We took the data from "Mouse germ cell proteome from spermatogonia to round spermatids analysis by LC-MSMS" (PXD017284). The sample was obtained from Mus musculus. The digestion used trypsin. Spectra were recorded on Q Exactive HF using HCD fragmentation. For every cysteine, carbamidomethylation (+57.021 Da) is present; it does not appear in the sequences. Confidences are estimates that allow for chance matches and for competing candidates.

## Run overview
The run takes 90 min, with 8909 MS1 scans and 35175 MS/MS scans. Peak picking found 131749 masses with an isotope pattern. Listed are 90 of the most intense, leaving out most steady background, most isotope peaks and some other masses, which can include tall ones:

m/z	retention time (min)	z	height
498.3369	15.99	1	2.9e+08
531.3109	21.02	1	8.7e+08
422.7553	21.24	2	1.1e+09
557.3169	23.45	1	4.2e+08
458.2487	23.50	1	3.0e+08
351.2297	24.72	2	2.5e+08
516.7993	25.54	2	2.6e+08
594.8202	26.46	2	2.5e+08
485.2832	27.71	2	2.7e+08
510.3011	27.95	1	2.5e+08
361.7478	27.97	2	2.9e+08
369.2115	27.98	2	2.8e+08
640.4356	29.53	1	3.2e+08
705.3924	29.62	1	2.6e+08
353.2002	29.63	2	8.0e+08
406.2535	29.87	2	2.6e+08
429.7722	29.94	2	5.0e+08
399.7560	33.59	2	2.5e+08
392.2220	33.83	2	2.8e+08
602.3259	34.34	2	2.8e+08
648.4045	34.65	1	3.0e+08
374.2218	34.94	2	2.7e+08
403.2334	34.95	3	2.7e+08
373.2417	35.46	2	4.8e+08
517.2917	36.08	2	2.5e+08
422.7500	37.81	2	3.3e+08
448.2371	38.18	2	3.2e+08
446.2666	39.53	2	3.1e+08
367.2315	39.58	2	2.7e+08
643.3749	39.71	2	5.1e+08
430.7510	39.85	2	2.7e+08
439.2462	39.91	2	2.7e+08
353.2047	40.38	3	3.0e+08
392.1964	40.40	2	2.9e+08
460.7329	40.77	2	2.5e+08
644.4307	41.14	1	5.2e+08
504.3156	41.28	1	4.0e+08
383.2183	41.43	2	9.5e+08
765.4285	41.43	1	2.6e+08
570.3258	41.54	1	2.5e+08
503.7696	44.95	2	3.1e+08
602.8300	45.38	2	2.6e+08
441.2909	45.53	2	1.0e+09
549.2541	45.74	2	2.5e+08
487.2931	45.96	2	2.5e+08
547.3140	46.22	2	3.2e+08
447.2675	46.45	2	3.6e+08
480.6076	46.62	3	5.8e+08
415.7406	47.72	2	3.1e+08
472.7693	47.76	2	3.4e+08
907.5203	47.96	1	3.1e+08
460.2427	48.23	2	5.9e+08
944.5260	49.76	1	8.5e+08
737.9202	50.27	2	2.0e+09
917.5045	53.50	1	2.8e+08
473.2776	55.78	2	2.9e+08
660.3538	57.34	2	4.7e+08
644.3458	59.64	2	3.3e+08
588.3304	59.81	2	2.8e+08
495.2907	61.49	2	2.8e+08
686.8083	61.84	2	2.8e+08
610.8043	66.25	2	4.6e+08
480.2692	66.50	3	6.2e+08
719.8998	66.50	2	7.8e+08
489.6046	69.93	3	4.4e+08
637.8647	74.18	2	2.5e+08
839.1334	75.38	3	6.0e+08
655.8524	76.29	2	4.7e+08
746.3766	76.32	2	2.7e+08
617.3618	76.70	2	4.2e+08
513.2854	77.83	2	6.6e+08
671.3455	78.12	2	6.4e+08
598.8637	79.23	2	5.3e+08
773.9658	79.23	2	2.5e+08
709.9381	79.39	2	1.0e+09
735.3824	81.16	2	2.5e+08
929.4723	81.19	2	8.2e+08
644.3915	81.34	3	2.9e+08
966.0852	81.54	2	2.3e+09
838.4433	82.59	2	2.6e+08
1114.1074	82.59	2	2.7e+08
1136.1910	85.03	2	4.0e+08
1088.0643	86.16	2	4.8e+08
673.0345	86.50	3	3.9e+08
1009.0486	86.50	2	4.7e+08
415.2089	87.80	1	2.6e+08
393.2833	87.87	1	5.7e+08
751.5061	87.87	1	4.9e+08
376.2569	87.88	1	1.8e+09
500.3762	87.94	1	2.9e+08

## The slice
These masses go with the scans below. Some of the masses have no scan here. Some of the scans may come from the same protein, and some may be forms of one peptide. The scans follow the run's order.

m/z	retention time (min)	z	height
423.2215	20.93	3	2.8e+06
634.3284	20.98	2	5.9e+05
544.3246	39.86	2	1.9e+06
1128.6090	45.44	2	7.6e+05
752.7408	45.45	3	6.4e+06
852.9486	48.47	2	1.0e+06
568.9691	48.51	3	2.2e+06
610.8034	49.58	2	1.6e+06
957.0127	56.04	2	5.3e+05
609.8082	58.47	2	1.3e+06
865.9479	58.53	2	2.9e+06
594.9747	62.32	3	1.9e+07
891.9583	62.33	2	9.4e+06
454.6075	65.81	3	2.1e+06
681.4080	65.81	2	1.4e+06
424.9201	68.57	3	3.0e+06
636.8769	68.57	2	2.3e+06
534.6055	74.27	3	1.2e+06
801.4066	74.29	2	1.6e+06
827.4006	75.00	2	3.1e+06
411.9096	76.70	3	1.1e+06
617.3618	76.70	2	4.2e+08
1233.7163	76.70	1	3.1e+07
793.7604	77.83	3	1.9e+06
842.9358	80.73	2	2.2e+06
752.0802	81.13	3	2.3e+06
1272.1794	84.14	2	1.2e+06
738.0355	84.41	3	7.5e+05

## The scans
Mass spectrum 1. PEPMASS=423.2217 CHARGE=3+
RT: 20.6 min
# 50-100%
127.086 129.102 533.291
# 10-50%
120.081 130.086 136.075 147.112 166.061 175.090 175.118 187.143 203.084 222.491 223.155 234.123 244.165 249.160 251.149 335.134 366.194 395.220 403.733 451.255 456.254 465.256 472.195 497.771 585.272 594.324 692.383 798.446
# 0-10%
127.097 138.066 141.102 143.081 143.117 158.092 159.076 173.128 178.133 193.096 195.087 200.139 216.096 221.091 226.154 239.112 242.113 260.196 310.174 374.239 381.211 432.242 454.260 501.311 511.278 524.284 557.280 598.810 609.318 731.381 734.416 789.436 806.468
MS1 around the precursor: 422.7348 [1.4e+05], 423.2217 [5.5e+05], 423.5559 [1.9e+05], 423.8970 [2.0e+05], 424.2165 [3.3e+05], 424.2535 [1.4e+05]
Assigned peaks: {"158.09": "y1-NH3+", "175.09": "a2+", "175.12": "y1+", "203.08": "b2+", "395.22": "y7-NH3++", "403.73": "y7++", "454.26": "y8++", "456.25": "y4+", "497.77": "y9++", "524.28": "y10-H2O++", "533.29": "y10++", "598.81": "y11++", "692.38": "y6-NH3+", "789.44": "y7-NH3+"}
Top candidate: AMASTPPRPPSR
Reliability: secure, 99%
Runners-up: nothing close
From: Dual E2 ubiquitin-conjugating enzyme/E3 ubiquitin-protein ligase BIRC6 (Birc6, O88738)

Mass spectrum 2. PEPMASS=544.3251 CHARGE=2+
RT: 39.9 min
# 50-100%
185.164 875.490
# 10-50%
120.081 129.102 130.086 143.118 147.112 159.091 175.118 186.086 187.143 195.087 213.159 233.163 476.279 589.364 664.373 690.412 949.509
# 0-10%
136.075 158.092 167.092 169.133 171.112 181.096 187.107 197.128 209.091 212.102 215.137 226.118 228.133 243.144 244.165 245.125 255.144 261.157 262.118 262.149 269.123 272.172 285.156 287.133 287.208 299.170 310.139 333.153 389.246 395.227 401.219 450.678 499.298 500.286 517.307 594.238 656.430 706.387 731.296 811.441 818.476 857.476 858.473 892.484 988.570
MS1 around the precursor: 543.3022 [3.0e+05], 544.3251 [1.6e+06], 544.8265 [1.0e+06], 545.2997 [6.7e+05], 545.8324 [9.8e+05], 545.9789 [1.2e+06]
Assigned peaks: {"143.12": "IG-CO internal", "158.09": "y1-NH3+", "171.11": "IG internal", "175.12": "y1+", "185.16": "a2+", "186.09": "GQ internal", "187.14": "TI-CO internal", "197.13": "TI-H2O internal", "213.16": "b2+", "215.14": "TI internal", "245.13": "y2-NH3+", "262.15": "y2+", "269.12": "GQT-H2O internal", "287.13": "GQT internal", "299.17": "IGQ internal", "476.28": "y4+", "589.36": "y5+", "690.41": "y6+", "818.48": "y7+", "857.48": "y8-H2O+", "875.49": "y8+", "988.57": "y9+"}
Top candidate: VIGQTITISR
Reliability: secure, 99%
Runners-up: nothing close
From: Pre-mRNA 3'-end-processing factor FIP1 (Fip1l1, Q9D824)

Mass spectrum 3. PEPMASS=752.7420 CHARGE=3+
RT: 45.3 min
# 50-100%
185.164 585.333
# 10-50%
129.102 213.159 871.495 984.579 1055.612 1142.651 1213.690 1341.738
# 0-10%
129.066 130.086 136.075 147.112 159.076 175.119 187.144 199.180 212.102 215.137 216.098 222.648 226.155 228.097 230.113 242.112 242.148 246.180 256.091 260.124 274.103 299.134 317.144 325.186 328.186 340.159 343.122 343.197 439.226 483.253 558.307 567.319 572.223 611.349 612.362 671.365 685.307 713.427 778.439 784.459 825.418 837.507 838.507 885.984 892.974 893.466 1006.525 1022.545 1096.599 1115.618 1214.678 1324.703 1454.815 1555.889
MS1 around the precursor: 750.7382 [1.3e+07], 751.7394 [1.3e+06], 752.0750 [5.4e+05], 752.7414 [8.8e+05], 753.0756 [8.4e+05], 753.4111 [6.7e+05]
Assigned peaks: {"129.07": "GA internal", "129.10": "y1-H2O+", "130.09": "y1-NH3+", "147.11": "y1+", "159.08": "GT internal", "185.16": "a2+", "187.14": "TL-CO internal", "212.10": "PGG internal", "213.16": "b2+", "215.14": "TL internal", "216.10": "SGA internal", "226.16": "KP internal", "230.11": "GAT internal", "242.15": "LQ internal", "246.18": "y2+", "256.09": "DGT-H2O internal", "274.10": "DGT internal", "317.14": "TSGA internal", "325.19": "TLQ-H2O internal", "328.19": "b3+", "340.16": "PGGQ internal", "343.20": "TLQ internal", "439.23": "PGGQV internal", "585.33": "y6+", "671.37": "y14++", "713.43": "y7+", "778.44": "y16++", "784.46": "y8+", "871.50": "y9+", "885.98": "y19++", "984.58": "y10+", "1022.55": "y22++", "1055.61": "y11+", "1142.65": "y12+", "1213.69": "y13+", "1324.70": "y14-NH3+", "1341.74": "y14+", "1454.82": "y15+", "1555.89": "y16+"}
Top candidate: VIDGTSGATLQASALSAKPGGQVK
Reliability: secure, 99%
Runners-up: nothing close
From: Dual E2 ubiquitin-conjugating enzyme/E3 ubiquitin-protein ligase BIRC6 (Birc6, O88738)

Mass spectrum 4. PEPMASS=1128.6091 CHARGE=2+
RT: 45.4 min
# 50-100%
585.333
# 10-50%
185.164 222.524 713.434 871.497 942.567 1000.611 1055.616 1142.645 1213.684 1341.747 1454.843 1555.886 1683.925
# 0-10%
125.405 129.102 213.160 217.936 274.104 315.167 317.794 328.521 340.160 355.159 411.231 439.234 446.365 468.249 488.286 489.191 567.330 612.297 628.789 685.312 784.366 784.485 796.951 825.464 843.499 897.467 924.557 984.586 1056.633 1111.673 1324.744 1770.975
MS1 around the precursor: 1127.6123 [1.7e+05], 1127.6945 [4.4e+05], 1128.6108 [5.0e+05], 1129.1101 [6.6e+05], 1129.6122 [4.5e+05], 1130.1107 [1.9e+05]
The same neutral mass as scan 3, at another charge and at about the same time. Shared peaks include scan 3's y9+, y10+, y11+, y12+, y13+, y14+, y15+ and y16+.
Assigned peaks: {"129.10": "y1-H2O+", "185.16": "a2+", "213.16": "b2+", "274.10": "DGT internal", "340.16": "PGGQ internal", "468.25": "b5-H2O+", "488.29": "y5+", "585.33": "y6+", "612.30": "b7-H2O+", "713.43": "y7+", "871.50": "y9+", "897.47": "b10-H2O+", "984.59": "y10+", "1055.62": "y11+", "1142.65": "y12+", "1213.68": "y13+", "1324.74": "y14-NH3+", "1341.75": "y14+", "1454.84": "y15+", "1555.89": "y16+", "1683.93": "y18+", "1770.98": "y19+"}
Top candidate: VIDGTSGATLQASALSAKPGGQVK
Reliability: secure, 99%
Runners-up: nothing close
From: Dual E2 ubiquitin-conjugating enzyme/E3 ubiquitin-protein ligase BIRC6 (Birc6, O88738)

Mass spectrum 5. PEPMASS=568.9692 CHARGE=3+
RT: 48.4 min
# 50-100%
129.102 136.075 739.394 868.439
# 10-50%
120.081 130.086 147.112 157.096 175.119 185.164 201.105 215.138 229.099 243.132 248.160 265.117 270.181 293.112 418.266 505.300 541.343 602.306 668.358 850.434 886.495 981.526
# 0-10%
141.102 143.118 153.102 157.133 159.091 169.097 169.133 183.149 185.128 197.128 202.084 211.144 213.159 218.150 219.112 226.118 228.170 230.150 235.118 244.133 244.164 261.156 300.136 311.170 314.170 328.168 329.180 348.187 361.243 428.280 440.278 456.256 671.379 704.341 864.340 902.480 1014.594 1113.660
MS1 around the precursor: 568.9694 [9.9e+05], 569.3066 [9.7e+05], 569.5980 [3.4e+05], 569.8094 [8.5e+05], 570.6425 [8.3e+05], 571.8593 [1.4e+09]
Assigned peaks: {"129.10": "y1-H2O+", "130.09": "y1-NH3+", "136.08": "immonium Y", "147.11": "y1+", "261.16": "y2+", "265.12": "a2+", "293.11": "b2+", "300.14": "APM internal", "311.17": "LNT-H2O internal", "328.17": "PMV internal", "329.18": "LNT internal", "348.19": "y3+", "671.38": "y12++", "886.50": "y8+", "1014.59": "y9+", "1113.66": "y10+"}
Top candidate: YEAPMVKPLNTLSNK
Reliability: secure, 99%
Runners-up: nothing close
From: 5'-nucleotidase domain-containing protein 1 (Nt5dc1, Q8C5P5)

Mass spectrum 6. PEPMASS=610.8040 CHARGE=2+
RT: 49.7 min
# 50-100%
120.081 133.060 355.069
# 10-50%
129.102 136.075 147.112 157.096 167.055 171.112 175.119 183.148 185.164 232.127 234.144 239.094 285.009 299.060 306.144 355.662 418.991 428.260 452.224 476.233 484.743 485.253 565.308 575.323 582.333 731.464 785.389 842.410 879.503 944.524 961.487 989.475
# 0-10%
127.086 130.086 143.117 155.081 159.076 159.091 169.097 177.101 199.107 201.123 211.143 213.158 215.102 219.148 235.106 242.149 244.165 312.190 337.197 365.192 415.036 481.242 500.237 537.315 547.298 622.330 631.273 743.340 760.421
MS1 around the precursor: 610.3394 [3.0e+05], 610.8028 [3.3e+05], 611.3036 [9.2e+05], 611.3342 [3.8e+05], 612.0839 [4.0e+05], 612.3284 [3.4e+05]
Assigned peaks: {"120.08": "immonium F", "133.06": "y1+", "136.08": "immonium Y", "143.12": "a2+", "171.11": "b2+", "215.10": "y2-NH3+", "232.13": "y2+", "337.20": "a4+", "365.19": "b4+", "452.22": "b5+", "537.32": "a6+", "547.30": "b6-H2O+", "565.31": "b6+", "622.33": "b7+", "785.39": "b8+", "842.41": "b9+", "961.49": "a10+", "989.48": "b10+"}
Top candidate: VAGHSLGYGFVN
Reliability: secure, 99%
Runners-up: nothing close
From: ELAV-like protein 1 (Elavl1, P70372)

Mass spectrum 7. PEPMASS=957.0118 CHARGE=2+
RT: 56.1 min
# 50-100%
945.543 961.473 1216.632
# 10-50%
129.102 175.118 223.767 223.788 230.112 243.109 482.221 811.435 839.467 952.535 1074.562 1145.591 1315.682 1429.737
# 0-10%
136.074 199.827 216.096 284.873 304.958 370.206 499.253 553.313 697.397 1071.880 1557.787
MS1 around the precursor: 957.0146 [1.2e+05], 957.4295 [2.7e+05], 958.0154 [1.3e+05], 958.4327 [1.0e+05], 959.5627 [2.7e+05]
Assigned peaks: {"175.12": "y1+", "243.11": "NQ internal", "697.40": "b6+", "839.47": "b8+", "961.47": "y9+", "1074.56": "y10+", "1145.59": "y11+", "1216.63": "y12+", "1315.68": "y13+", "1429.74": "y14+", "1557.79": "y15+"}
Top candidate: KINQNVAALPVASSVMDR
Reliability: probable, 90%
Runners-up: nothing close
From: Dual E2 ubiquitin-conjugating enzyme/E3 ubiquitin-protein ligase BIRC6 (Birc6, O88738)

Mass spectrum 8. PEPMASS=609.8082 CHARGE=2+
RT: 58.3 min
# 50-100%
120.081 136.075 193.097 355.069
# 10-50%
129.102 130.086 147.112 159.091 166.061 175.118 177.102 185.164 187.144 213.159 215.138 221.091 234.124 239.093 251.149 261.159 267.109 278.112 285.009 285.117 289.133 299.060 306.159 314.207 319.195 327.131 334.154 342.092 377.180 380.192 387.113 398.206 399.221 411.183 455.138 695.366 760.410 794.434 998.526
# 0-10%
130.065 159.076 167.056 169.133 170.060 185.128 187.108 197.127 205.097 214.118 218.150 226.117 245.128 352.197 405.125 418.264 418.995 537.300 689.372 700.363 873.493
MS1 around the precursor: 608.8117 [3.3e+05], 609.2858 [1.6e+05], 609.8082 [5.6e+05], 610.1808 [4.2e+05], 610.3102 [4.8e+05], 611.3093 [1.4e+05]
Assigned peaks: {"120.08": "immonium F", "129.10": "y1-H2O+", "130.09": "y1-NH3+", "136.08": "immonium Y", "147.11": "y1+", "193.10": "a2+", "218.15": "y2+", "221.09": "b2+", "278.11": "b3+", "319.20": "y3+", "377.18": "VNY internal", "418.26": "y4+", "695.37": "y6+", "794.43": "y7+", "998.53": "y9+"}
Top candidate: GYGFVNYVTAK
Reliability: secure, 99%
Runners-up: nothing close
From: ELAV-like protein 1 (Elavl1, P70372)

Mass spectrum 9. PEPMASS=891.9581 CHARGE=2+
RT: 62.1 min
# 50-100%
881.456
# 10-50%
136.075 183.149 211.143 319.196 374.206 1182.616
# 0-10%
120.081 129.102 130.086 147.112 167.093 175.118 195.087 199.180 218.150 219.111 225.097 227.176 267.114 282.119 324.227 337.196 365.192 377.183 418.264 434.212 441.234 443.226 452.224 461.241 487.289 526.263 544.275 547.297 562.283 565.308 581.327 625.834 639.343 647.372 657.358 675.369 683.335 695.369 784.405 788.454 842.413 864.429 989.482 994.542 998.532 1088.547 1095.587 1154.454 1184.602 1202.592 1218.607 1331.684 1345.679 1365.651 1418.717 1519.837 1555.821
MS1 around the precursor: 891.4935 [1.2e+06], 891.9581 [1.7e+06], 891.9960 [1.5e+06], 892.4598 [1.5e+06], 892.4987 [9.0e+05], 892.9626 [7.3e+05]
Relative to scan 6, this peptide measures about 562.31 Da heavier. Recurring here: that scan's b4+, b5+, b6+, b9+ and b10+. Shifted by that mass: that scan's y1+ to 695.37 (y6+ here).
Assigned peaks: {"120.08": "immonium F", "129.10": "y1-H2O+", "130.09": "y1-NH3+", "136.08": "immonium Y", "147.11": "y1+", "218.15": "y2+", "282.12": "GHS internal", "319.20": "y3+", "337.20": "a4+", "365.19": "b4+", "377.18": "VNY internal", "418.26": "y4+", "434.21": "b5-H2O+", "452.22": "b5+", "547.30": "b6-H2O+", "565.31": "b6+", "581.33": "y5+", "683.34": "b13++", "695.37": "y6+", "842.41": "b9+", "989.48": "b10+", "998.53": "y9+", "1088.55": "b11+", "1202.59": "b12+", "1218.61": "y11+", "1331.68": "y12+", "1365.65": "b13+", "1418.72": "y13+"}
Top candidate: VAGHSLGYGFVNYVTAK
Reliability: secure, 99%
Runners-up: nothing close
From: ELAV-like protein 1 (Elavl1, P70372)

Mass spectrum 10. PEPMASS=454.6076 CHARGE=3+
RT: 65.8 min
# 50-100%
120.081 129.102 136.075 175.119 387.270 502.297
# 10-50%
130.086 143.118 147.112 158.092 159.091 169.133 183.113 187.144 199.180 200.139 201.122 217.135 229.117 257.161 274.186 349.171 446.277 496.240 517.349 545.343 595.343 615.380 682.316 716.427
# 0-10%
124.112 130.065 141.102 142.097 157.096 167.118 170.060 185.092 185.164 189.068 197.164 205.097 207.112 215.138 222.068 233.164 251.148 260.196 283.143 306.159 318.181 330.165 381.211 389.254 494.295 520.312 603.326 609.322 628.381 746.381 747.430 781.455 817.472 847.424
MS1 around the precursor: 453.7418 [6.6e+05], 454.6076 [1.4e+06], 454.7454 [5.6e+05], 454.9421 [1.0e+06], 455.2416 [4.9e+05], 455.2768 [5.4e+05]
Assigned peaks: {"120.08": "immonium F", "129.10": "GV-CO internal", "157.10": "GV internal", "158.09": "y1-NH3+", "175.12": "y1+", "183.11": "VT-H2O internal", "187.14": "TL-CO internal", "201.12": "VT internal", "205.10": "FG internal", "215.14": "TL internal", "229.12": "LD internal", "257.16": "y2-NH3+", "274.19": "y2+", "318.18": "IFG internal", "330.17": "TLD internal", "387.27": "y3+", "389.25": "b3+", "446.28": "b4+", "502.30": "y4+", "517.35": "a5+", "545.34": "b5+", "615.38": "y5+", "628.38": "b6-H2O+", "716.43": "y6+", "817.47": "y7+"}
Top candidate: KIFGVTTLDIVR
Reliability: secure, 99%
Runners-up: nothing close
From: Malate dehydrogenase, mitochondrial (Mdh2, P08249)

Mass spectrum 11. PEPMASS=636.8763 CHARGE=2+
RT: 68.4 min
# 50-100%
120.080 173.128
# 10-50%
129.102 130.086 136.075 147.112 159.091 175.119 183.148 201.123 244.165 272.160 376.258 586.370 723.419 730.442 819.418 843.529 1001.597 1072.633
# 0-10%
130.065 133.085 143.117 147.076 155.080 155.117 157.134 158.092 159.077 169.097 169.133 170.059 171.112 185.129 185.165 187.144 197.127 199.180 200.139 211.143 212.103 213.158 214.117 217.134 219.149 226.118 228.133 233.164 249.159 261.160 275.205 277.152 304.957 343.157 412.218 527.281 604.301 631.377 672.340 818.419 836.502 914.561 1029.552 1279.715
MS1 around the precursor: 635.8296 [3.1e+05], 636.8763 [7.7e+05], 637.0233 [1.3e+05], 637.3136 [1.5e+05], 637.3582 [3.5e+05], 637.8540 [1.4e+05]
Assigned peaks: {"129.10": "y1-H2O+", "130.09": "y1-NH3+", "147.11": "y1+", "157.13": "IA-CO internal", "159.08": "AS internal", "173.13": "a2+", "185.13": "IA internal", "185.17": "IV-CO internal", "201.12": "b2+", "213.16": "IV internal", "214.12": "VN internal", "244.17": "a3+", "272.16": "b3+", "275.21": "y2+", "412.22": "b5-H2O+", "631.38": "y5+", "730.44": "y6+", "843.53": "y7+", "914.56": "y8+", "1001.60": "y9+", "1072.63": "y10+"}
Top candidate: SIASAIVNELKK
Reliability: secure, 99%
Runners-up: nothing close
From: Dual E2 ubiquitin-conjugating enzyme/E3 ubiquitin-protein ligase BIRC6 (Birc6, O88738)

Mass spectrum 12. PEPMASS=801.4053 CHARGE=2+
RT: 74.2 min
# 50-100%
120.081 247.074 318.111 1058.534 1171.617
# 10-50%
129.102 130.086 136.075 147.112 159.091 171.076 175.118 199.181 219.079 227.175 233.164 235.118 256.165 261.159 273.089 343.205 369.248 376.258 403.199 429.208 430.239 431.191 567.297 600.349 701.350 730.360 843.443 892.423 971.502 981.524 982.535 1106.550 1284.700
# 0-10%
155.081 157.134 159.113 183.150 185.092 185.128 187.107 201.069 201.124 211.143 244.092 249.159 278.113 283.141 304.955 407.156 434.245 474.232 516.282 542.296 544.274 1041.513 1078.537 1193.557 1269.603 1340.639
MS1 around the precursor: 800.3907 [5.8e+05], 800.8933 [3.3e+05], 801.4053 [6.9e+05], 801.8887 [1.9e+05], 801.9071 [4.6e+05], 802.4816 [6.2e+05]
Assigned peaks: {"136.08": "immonium Y", "157.13": "AL-CO internal", "175.12": "y1+", "185.09": "SP internal", "185.13": "AL internal", "199.18": "LL-CO internal", "201.12": "LS internal", "219.08": "a2+", "227.18": "LL internal", "247.07": "b2+", "318.11": "b3+", "343.21": "y3+", "403.20": "a4+", "430.24": "y4+", "431.19": "b4+", "516.28": "a5+", "544.27": "b5+", "567.30": "y5+", "730.36": "y6+", "843.44": "y7+", "971.50": "y8+", "1041.51": "y9-NH3+", "1058.53": "y9+", "1171.62": "y10+", "1284.70": "y11+"}
Top candidate: N[+0.9840]MALLSQLYHSPAR
Reliability: secure, 99%
Runners-up: nothing close
From: ELAV-like protein 1 (Elavl1, P70372)

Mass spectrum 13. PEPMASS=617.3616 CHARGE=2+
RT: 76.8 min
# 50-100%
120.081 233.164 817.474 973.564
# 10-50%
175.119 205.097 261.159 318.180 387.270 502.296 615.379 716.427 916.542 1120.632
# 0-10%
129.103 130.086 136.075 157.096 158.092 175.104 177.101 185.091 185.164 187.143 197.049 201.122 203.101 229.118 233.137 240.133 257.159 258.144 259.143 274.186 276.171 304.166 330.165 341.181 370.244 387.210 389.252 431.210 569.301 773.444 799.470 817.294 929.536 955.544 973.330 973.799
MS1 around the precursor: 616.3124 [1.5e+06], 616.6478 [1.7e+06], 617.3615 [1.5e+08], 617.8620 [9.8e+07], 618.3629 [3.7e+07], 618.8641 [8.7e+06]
Against scan 10, this peptide measures about 128.09 Da lighter. Shared peaks include that scan's y1+, y2+, y3+, y4+, y5+, y6+ and y7+. Shifted by that mass: scan 10's b3+ to 261.16 (b2+ here), b4+ to 318.18 (b3+ here).
Assigned peaks: {"120.08": "immonium F", "129.10": "GV-CO internal", "157.10": "GV internal", "158.09": "y1-NH3+", "175.12": "y1+", "177.10": "FG-CO internal", "185.09": "TT-H2O internal", "201.12": "VT internal", "203.10": "TT internal", "205.10": "FG internal", "229.12": "LD internal", "233.16": "a2+", "240.13": "GVT-H2O internal", "257.16": "y2-NH3+", "258.14": "GVT internal", "261.16": "b2+", "274.19": "y2+", "304.17": "FGV internal", "318.18": "b3+", "330.17": "TLD internal", "370.24": "y3-NH3+", "387.27": "y3+", "431.21": "TTLD internal", "502.30": "y4+", "615.38": "y5+", "716.43": "y6+", "799.47": "y7-H2O+", "817.47": "y7+", "916.54": "y8+", "973.56": "y9+", "1120.63": "y10+"}
Top candidate: IFGVTTLDIVR
Reliability: secure, 99%
Runners-up: nothing close
From: Malate dehydrogenase, mitochondrial (Mdh2, P08249)

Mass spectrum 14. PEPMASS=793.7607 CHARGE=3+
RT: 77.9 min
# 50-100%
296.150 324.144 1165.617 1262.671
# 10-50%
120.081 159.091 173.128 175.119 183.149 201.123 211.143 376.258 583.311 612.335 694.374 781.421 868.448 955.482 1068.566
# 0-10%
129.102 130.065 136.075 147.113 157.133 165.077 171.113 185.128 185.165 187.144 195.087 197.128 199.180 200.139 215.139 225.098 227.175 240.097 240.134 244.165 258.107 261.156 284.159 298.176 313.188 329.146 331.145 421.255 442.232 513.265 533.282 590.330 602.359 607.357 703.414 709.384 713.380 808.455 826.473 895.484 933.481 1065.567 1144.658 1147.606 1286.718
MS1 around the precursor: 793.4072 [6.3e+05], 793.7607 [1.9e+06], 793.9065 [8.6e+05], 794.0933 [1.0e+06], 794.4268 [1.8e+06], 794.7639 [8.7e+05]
Assigned peaks: {"120.08": "immonium F", "157.13": "a2+", "171.11": "AV internal", "173.13": "VT-CO internal", "175.12": "y1+", "183.15": "LP-CO internal", "185.13": "b2+", "187.14": "TL-CO internal", "197.13": "TL-H2O internal", "201.12": "VT internal", "211.14": "LP internal", "215.14": "TL internal", "240.10": "QE-H2O internal", "258.11": "QE internal", "298.18": "SLP internal", "313.19": "b3+", "329.15": "AQE internal", "421.26": "y3+", "442.23": "b4+", "513.27": "b5+", "583.31": "y11++", "590.33": "y5-NH3+", "607.36": "y5+", "612.34": "b6+", "713.38": "b7+", "781.42": "y7+", "808.46": "b8-H2O+", "826.47": "b8+", "868.45": "y8+", "895.48": "b9-H2O+", "955.48": "y9+", "1068.57": "y10+", "1147.61": "y11-H2O+", "1165.62": "y11+"}
Top candidate: LAQEAVTLSTSLPLSSSSSVFVR
Reliability: secure, 99%
Runners-up: nothing close
From: Dual E2 ubiquitin-conjugating enzyme/E3 ubiquitin-protein ligase BIRC6 (Birc6, O88738)

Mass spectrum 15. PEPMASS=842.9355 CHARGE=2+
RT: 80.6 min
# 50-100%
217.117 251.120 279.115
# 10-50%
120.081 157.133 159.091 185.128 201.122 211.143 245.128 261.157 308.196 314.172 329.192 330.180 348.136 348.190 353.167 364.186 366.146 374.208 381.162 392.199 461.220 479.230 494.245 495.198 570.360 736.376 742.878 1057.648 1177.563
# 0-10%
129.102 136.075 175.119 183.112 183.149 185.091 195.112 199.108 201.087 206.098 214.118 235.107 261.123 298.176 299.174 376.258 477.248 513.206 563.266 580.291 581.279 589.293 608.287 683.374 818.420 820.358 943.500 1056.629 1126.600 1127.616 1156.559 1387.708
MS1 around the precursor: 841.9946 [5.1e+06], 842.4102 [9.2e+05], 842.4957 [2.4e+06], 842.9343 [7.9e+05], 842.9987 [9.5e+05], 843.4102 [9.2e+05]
Assigned peaks: {"120.08": "immonium F", "175.12": "y1+", "183.11": "b2-H2O+", "201.12": "b2+", "298.18": "b3+", "329.19": "y3+", "742.88": "y14++", "820.36": "y8+", "1177.56": "y11+", "1387.71": "y13+"}
Top candidate: ISPPLPFLSMTGN[+0.9840]GPR
Reliability: favoured, 70%
Runners-up: nothing close
From: Cytoplasmic polyadenylation element-binding protein 1 (Cpeb1, P70166), if the peptide is right

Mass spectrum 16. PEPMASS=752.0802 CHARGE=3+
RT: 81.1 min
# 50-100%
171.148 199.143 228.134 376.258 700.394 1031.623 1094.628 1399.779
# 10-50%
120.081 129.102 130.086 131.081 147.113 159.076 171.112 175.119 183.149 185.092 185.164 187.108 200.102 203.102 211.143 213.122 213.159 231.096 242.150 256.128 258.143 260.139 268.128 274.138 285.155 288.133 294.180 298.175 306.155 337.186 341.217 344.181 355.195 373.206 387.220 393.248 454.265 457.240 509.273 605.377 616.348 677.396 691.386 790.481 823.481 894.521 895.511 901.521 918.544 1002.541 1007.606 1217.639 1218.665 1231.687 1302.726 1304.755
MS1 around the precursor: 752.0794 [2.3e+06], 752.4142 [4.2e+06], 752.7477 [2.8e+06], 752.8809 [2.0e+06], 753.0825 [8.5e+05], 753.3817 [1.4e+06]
Assigned peaks: {"120.08": "immonium F", "131.08": "a2+", "159.08": "b2+", "175.12": "y1+", "258.14": "b3+", "298.18": "SPI internal", "306.16": "PAH internal", "457.24": "b5+", "605.38": "y5+", "616.35": "y11++", "691.39": "y13-H2O++", "700.39": "y13++", "823.48": "y7+", "894.52": "y8+", "1007.61": "y9+", "1094.63": "y10+", "1231.69": "y11+", "1302.73": "y12+", "1399.78": "y13+"}
Top candidate: SAVQATSPIPAHSLAAFGLFLR
Reliability: secure, 99%
Runners-up: nothing close
From: Dual E2 ubiquitin-conjugating enzyme/E3 ubiquitin-protein ligase BIRC6 (Birc6, O88738)

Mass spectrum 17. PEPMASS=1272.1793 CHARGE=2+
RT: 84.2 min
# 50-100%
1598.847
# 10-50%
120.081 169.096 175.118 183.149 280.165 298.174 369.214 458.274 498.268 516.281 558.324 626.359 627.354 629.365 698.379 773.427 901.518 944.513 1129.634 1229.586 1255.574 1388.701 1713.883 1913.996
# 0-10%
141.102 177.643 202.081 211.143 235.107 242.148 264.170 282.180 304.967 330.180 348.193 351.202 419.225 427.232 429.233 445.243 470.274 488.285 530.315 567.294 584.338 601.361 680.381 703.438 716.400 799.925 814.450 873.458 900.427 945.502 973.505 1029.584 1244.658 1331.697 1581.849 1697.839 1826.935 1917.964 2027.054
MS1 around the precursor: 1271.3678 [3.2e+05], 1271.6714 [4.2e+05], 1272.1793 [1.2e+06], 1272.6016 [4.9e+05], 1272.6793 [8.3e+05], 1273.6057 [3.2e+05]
Assigned peaks: {"120.08": "immonium F", "141.10": "a2+", "169.10": "b2+", "175.12": "y1+", "183.15": "PL-CO internal", "211.14": "PL internal", "235.11": "SF internal", "264.17": "b3-H2O+", "280.17": "PLS-H2O internal", "282.18": "b3+", "298.17": "PLS internal", "330.18": "LSF-H2O internal", "348.19": "LSF internal", "351.20": "b4-H2O+", "369.21": "b4+", "429.23": "LSLD internal", "445.24": "PLSF internal", "458.27": "y4+", "488.29": "a5+", "498.27": "b5-H2O+", "516.28": "b5+", "558.32": "PLSFL internal", "626.36": "y6+", "629.37": "b6+", "698.38": "b7-H2O+", "716.40": "b7+", "773.43": "y7+", "799.93": "y15++", "901.52": "y8+", "944.51": "b9+", "1129.63": "y10+", "1244.66": "y11+", "1331.70": "y12+", "1388.70": "y13+", "1581.85": "y15-NH3+", "1598.85": "y15+", "1713.88": "y16+", "1826.94": "y17+", "1914.00": "y18+", "2027.05": "y19+"}
Top candidate: APLSFLSLDPLGSDLDKFPAPSVR as its M+1 isotope
Reliability: secure, 99%
Runners-up: nothing close
From: Cytoplasmic polyadenylation element-binding protein 1 (Cpeb1, P70166)

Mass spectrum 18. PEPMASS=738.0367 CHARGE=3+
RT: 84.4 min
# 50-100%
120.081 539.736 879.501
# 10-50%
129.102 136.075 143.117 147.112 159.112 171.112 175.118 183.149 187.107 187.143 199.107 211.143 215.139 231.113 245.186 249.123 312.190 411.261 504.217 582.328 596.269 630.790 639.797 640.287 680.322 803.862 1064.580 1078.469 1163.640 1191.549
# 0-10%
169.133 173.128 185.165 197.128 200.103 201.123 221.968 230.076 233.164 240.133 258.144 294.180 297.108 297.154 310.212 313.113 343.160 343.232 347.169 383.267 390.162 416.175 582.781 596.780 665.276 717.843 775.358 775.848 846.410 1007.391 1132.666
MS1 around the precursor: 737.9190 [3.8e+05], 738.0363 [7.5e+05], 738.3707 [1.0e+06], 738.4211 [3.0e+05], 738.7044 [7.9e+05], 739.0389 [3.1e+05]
Assigned peaks: {"120.08": "immonium F", "230.08": "GDG internal", "245.19": "y2+", "343.16": "GGLD internal", "390.16": "b7++", "504.22": "b9++", "539.74": "b10++", "596.27": "b11++", "630.79": "b12-H2O++", "639.80": "b12++", "665.28": "b5+", "680.32": "b13-H2O++", "717.84": "b14++", "775.36": "b15++", "803.86": "b16++", "1078.47": "b10+", "1191.55": "b11+"}
Top candidate: HENFHGGLDAISVGDGLFTIL
Reliability: secure, 99%
Runners-up: nothing close
From: Dual E2 ubiquitin-conjugating enzyme/E3 ubiquitin-protein ligase BIRC6 (Birc6, O88738)

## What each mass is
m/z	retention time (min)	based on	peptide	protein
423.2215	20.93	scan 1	AMASTPPRPPSR	Birc6
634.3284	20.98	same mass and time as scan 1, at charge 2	AMASTPPRPPSR	Birc6
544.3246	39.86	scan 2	VIGQTITISR	Fip1l1
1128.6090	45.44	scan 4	VIDGTSGATLQASALSAKPGGQVK	Birc6
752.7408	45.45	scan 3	VIDGTSGATLQASALSAKPGGQVK	Birc6
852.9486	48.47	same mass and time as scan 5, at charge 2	YEAPMVKPLNTLSNK	Nt5dc1
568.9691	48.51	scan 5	YEAPMVKPLNTLSNK	Nt5dc1
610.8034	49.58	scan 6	VAGHSLGYGFVN	Elavl1
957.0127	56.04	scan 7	KINQNVAALPVASSVMDR	Birc6
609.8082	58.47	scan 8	GYGFVNYVTAK	Elavl1
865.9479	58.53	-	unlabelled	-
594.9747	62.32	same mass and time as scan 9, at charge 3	VAGHSLGYGFVNYVTAK	Elavl1
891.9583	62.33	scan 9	VAGHSLGYGFVNYVTAK	Elavl1
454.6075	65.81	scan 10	KIFGVTTLDIVR	Mdh2
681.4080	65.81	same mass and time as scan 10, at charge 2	KIFGVTTLDIVR	Mdh2
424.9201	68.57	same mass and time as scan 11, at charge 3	SIASAIVNELKK	Birc6
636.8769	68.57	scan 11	SIASAIVNELKK	Birc6
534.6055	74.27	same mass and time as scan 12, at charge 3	N[+0.9840]MALLSQLYHSPAR	Elavl1
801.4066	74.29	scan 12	N[+0.9840]MALLSQLYHSPAR	Elavl1
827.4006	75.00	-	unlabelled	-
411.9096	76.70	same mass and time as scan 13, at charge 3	IFGVTTLDIVR	Mdh2
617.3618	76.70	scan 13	IFGVTTLDIVR	Mdh2
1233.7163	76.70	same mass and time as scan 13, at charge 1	IFGVTTLDIVR	Mdh2
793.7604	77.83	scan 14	LAQEAVTLSTSLPLSSSSSVFVR	Birc6
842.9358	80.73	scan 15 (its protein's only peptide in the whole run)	ISPPLPFLSMTGN[+0.9840]GPR (uncertain)	Cpeb1, if the peptide is right (rests on one peptide)
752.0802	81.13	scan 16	SAVQATSPIPAHSLAAFGLFLR	Birc6
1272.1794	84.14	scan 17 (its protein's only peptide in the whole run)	APLSFLSLDPLGSDLDKFPAPSVR as its M+1 isotope	Cpeb1 (rests on one peptide)
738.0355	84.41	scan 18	HENFHGGLDAISVGDGLFTIL	Birc6

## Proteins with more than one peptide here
- Scans 1, 3, 4, 7, 11, 14, 16 and 18: 7 peptides of Dual E2 ubiquitin-conjugating enzyme/E3 ubiquitin-protein ligase BIRC6 (Birc6, O88738). These scans cover residues 96-119, 233-261, 3043-3063, 3950-3961, 4169-4190 and 4603-4625 of its 4882 residues.
- Scans 6, 8, 9 and 12: 4 peptides of ELAV-like protein 1 (Elavl1, P70372). These scans cover residues 56-72 and 192-205 of its 326 residues.
- Scans 10 and 13: 2 peptides of Malate dehydrogenase, mitochondrial (Mdh2, P08249). These scans cover residues 165-176 of its 338 residues.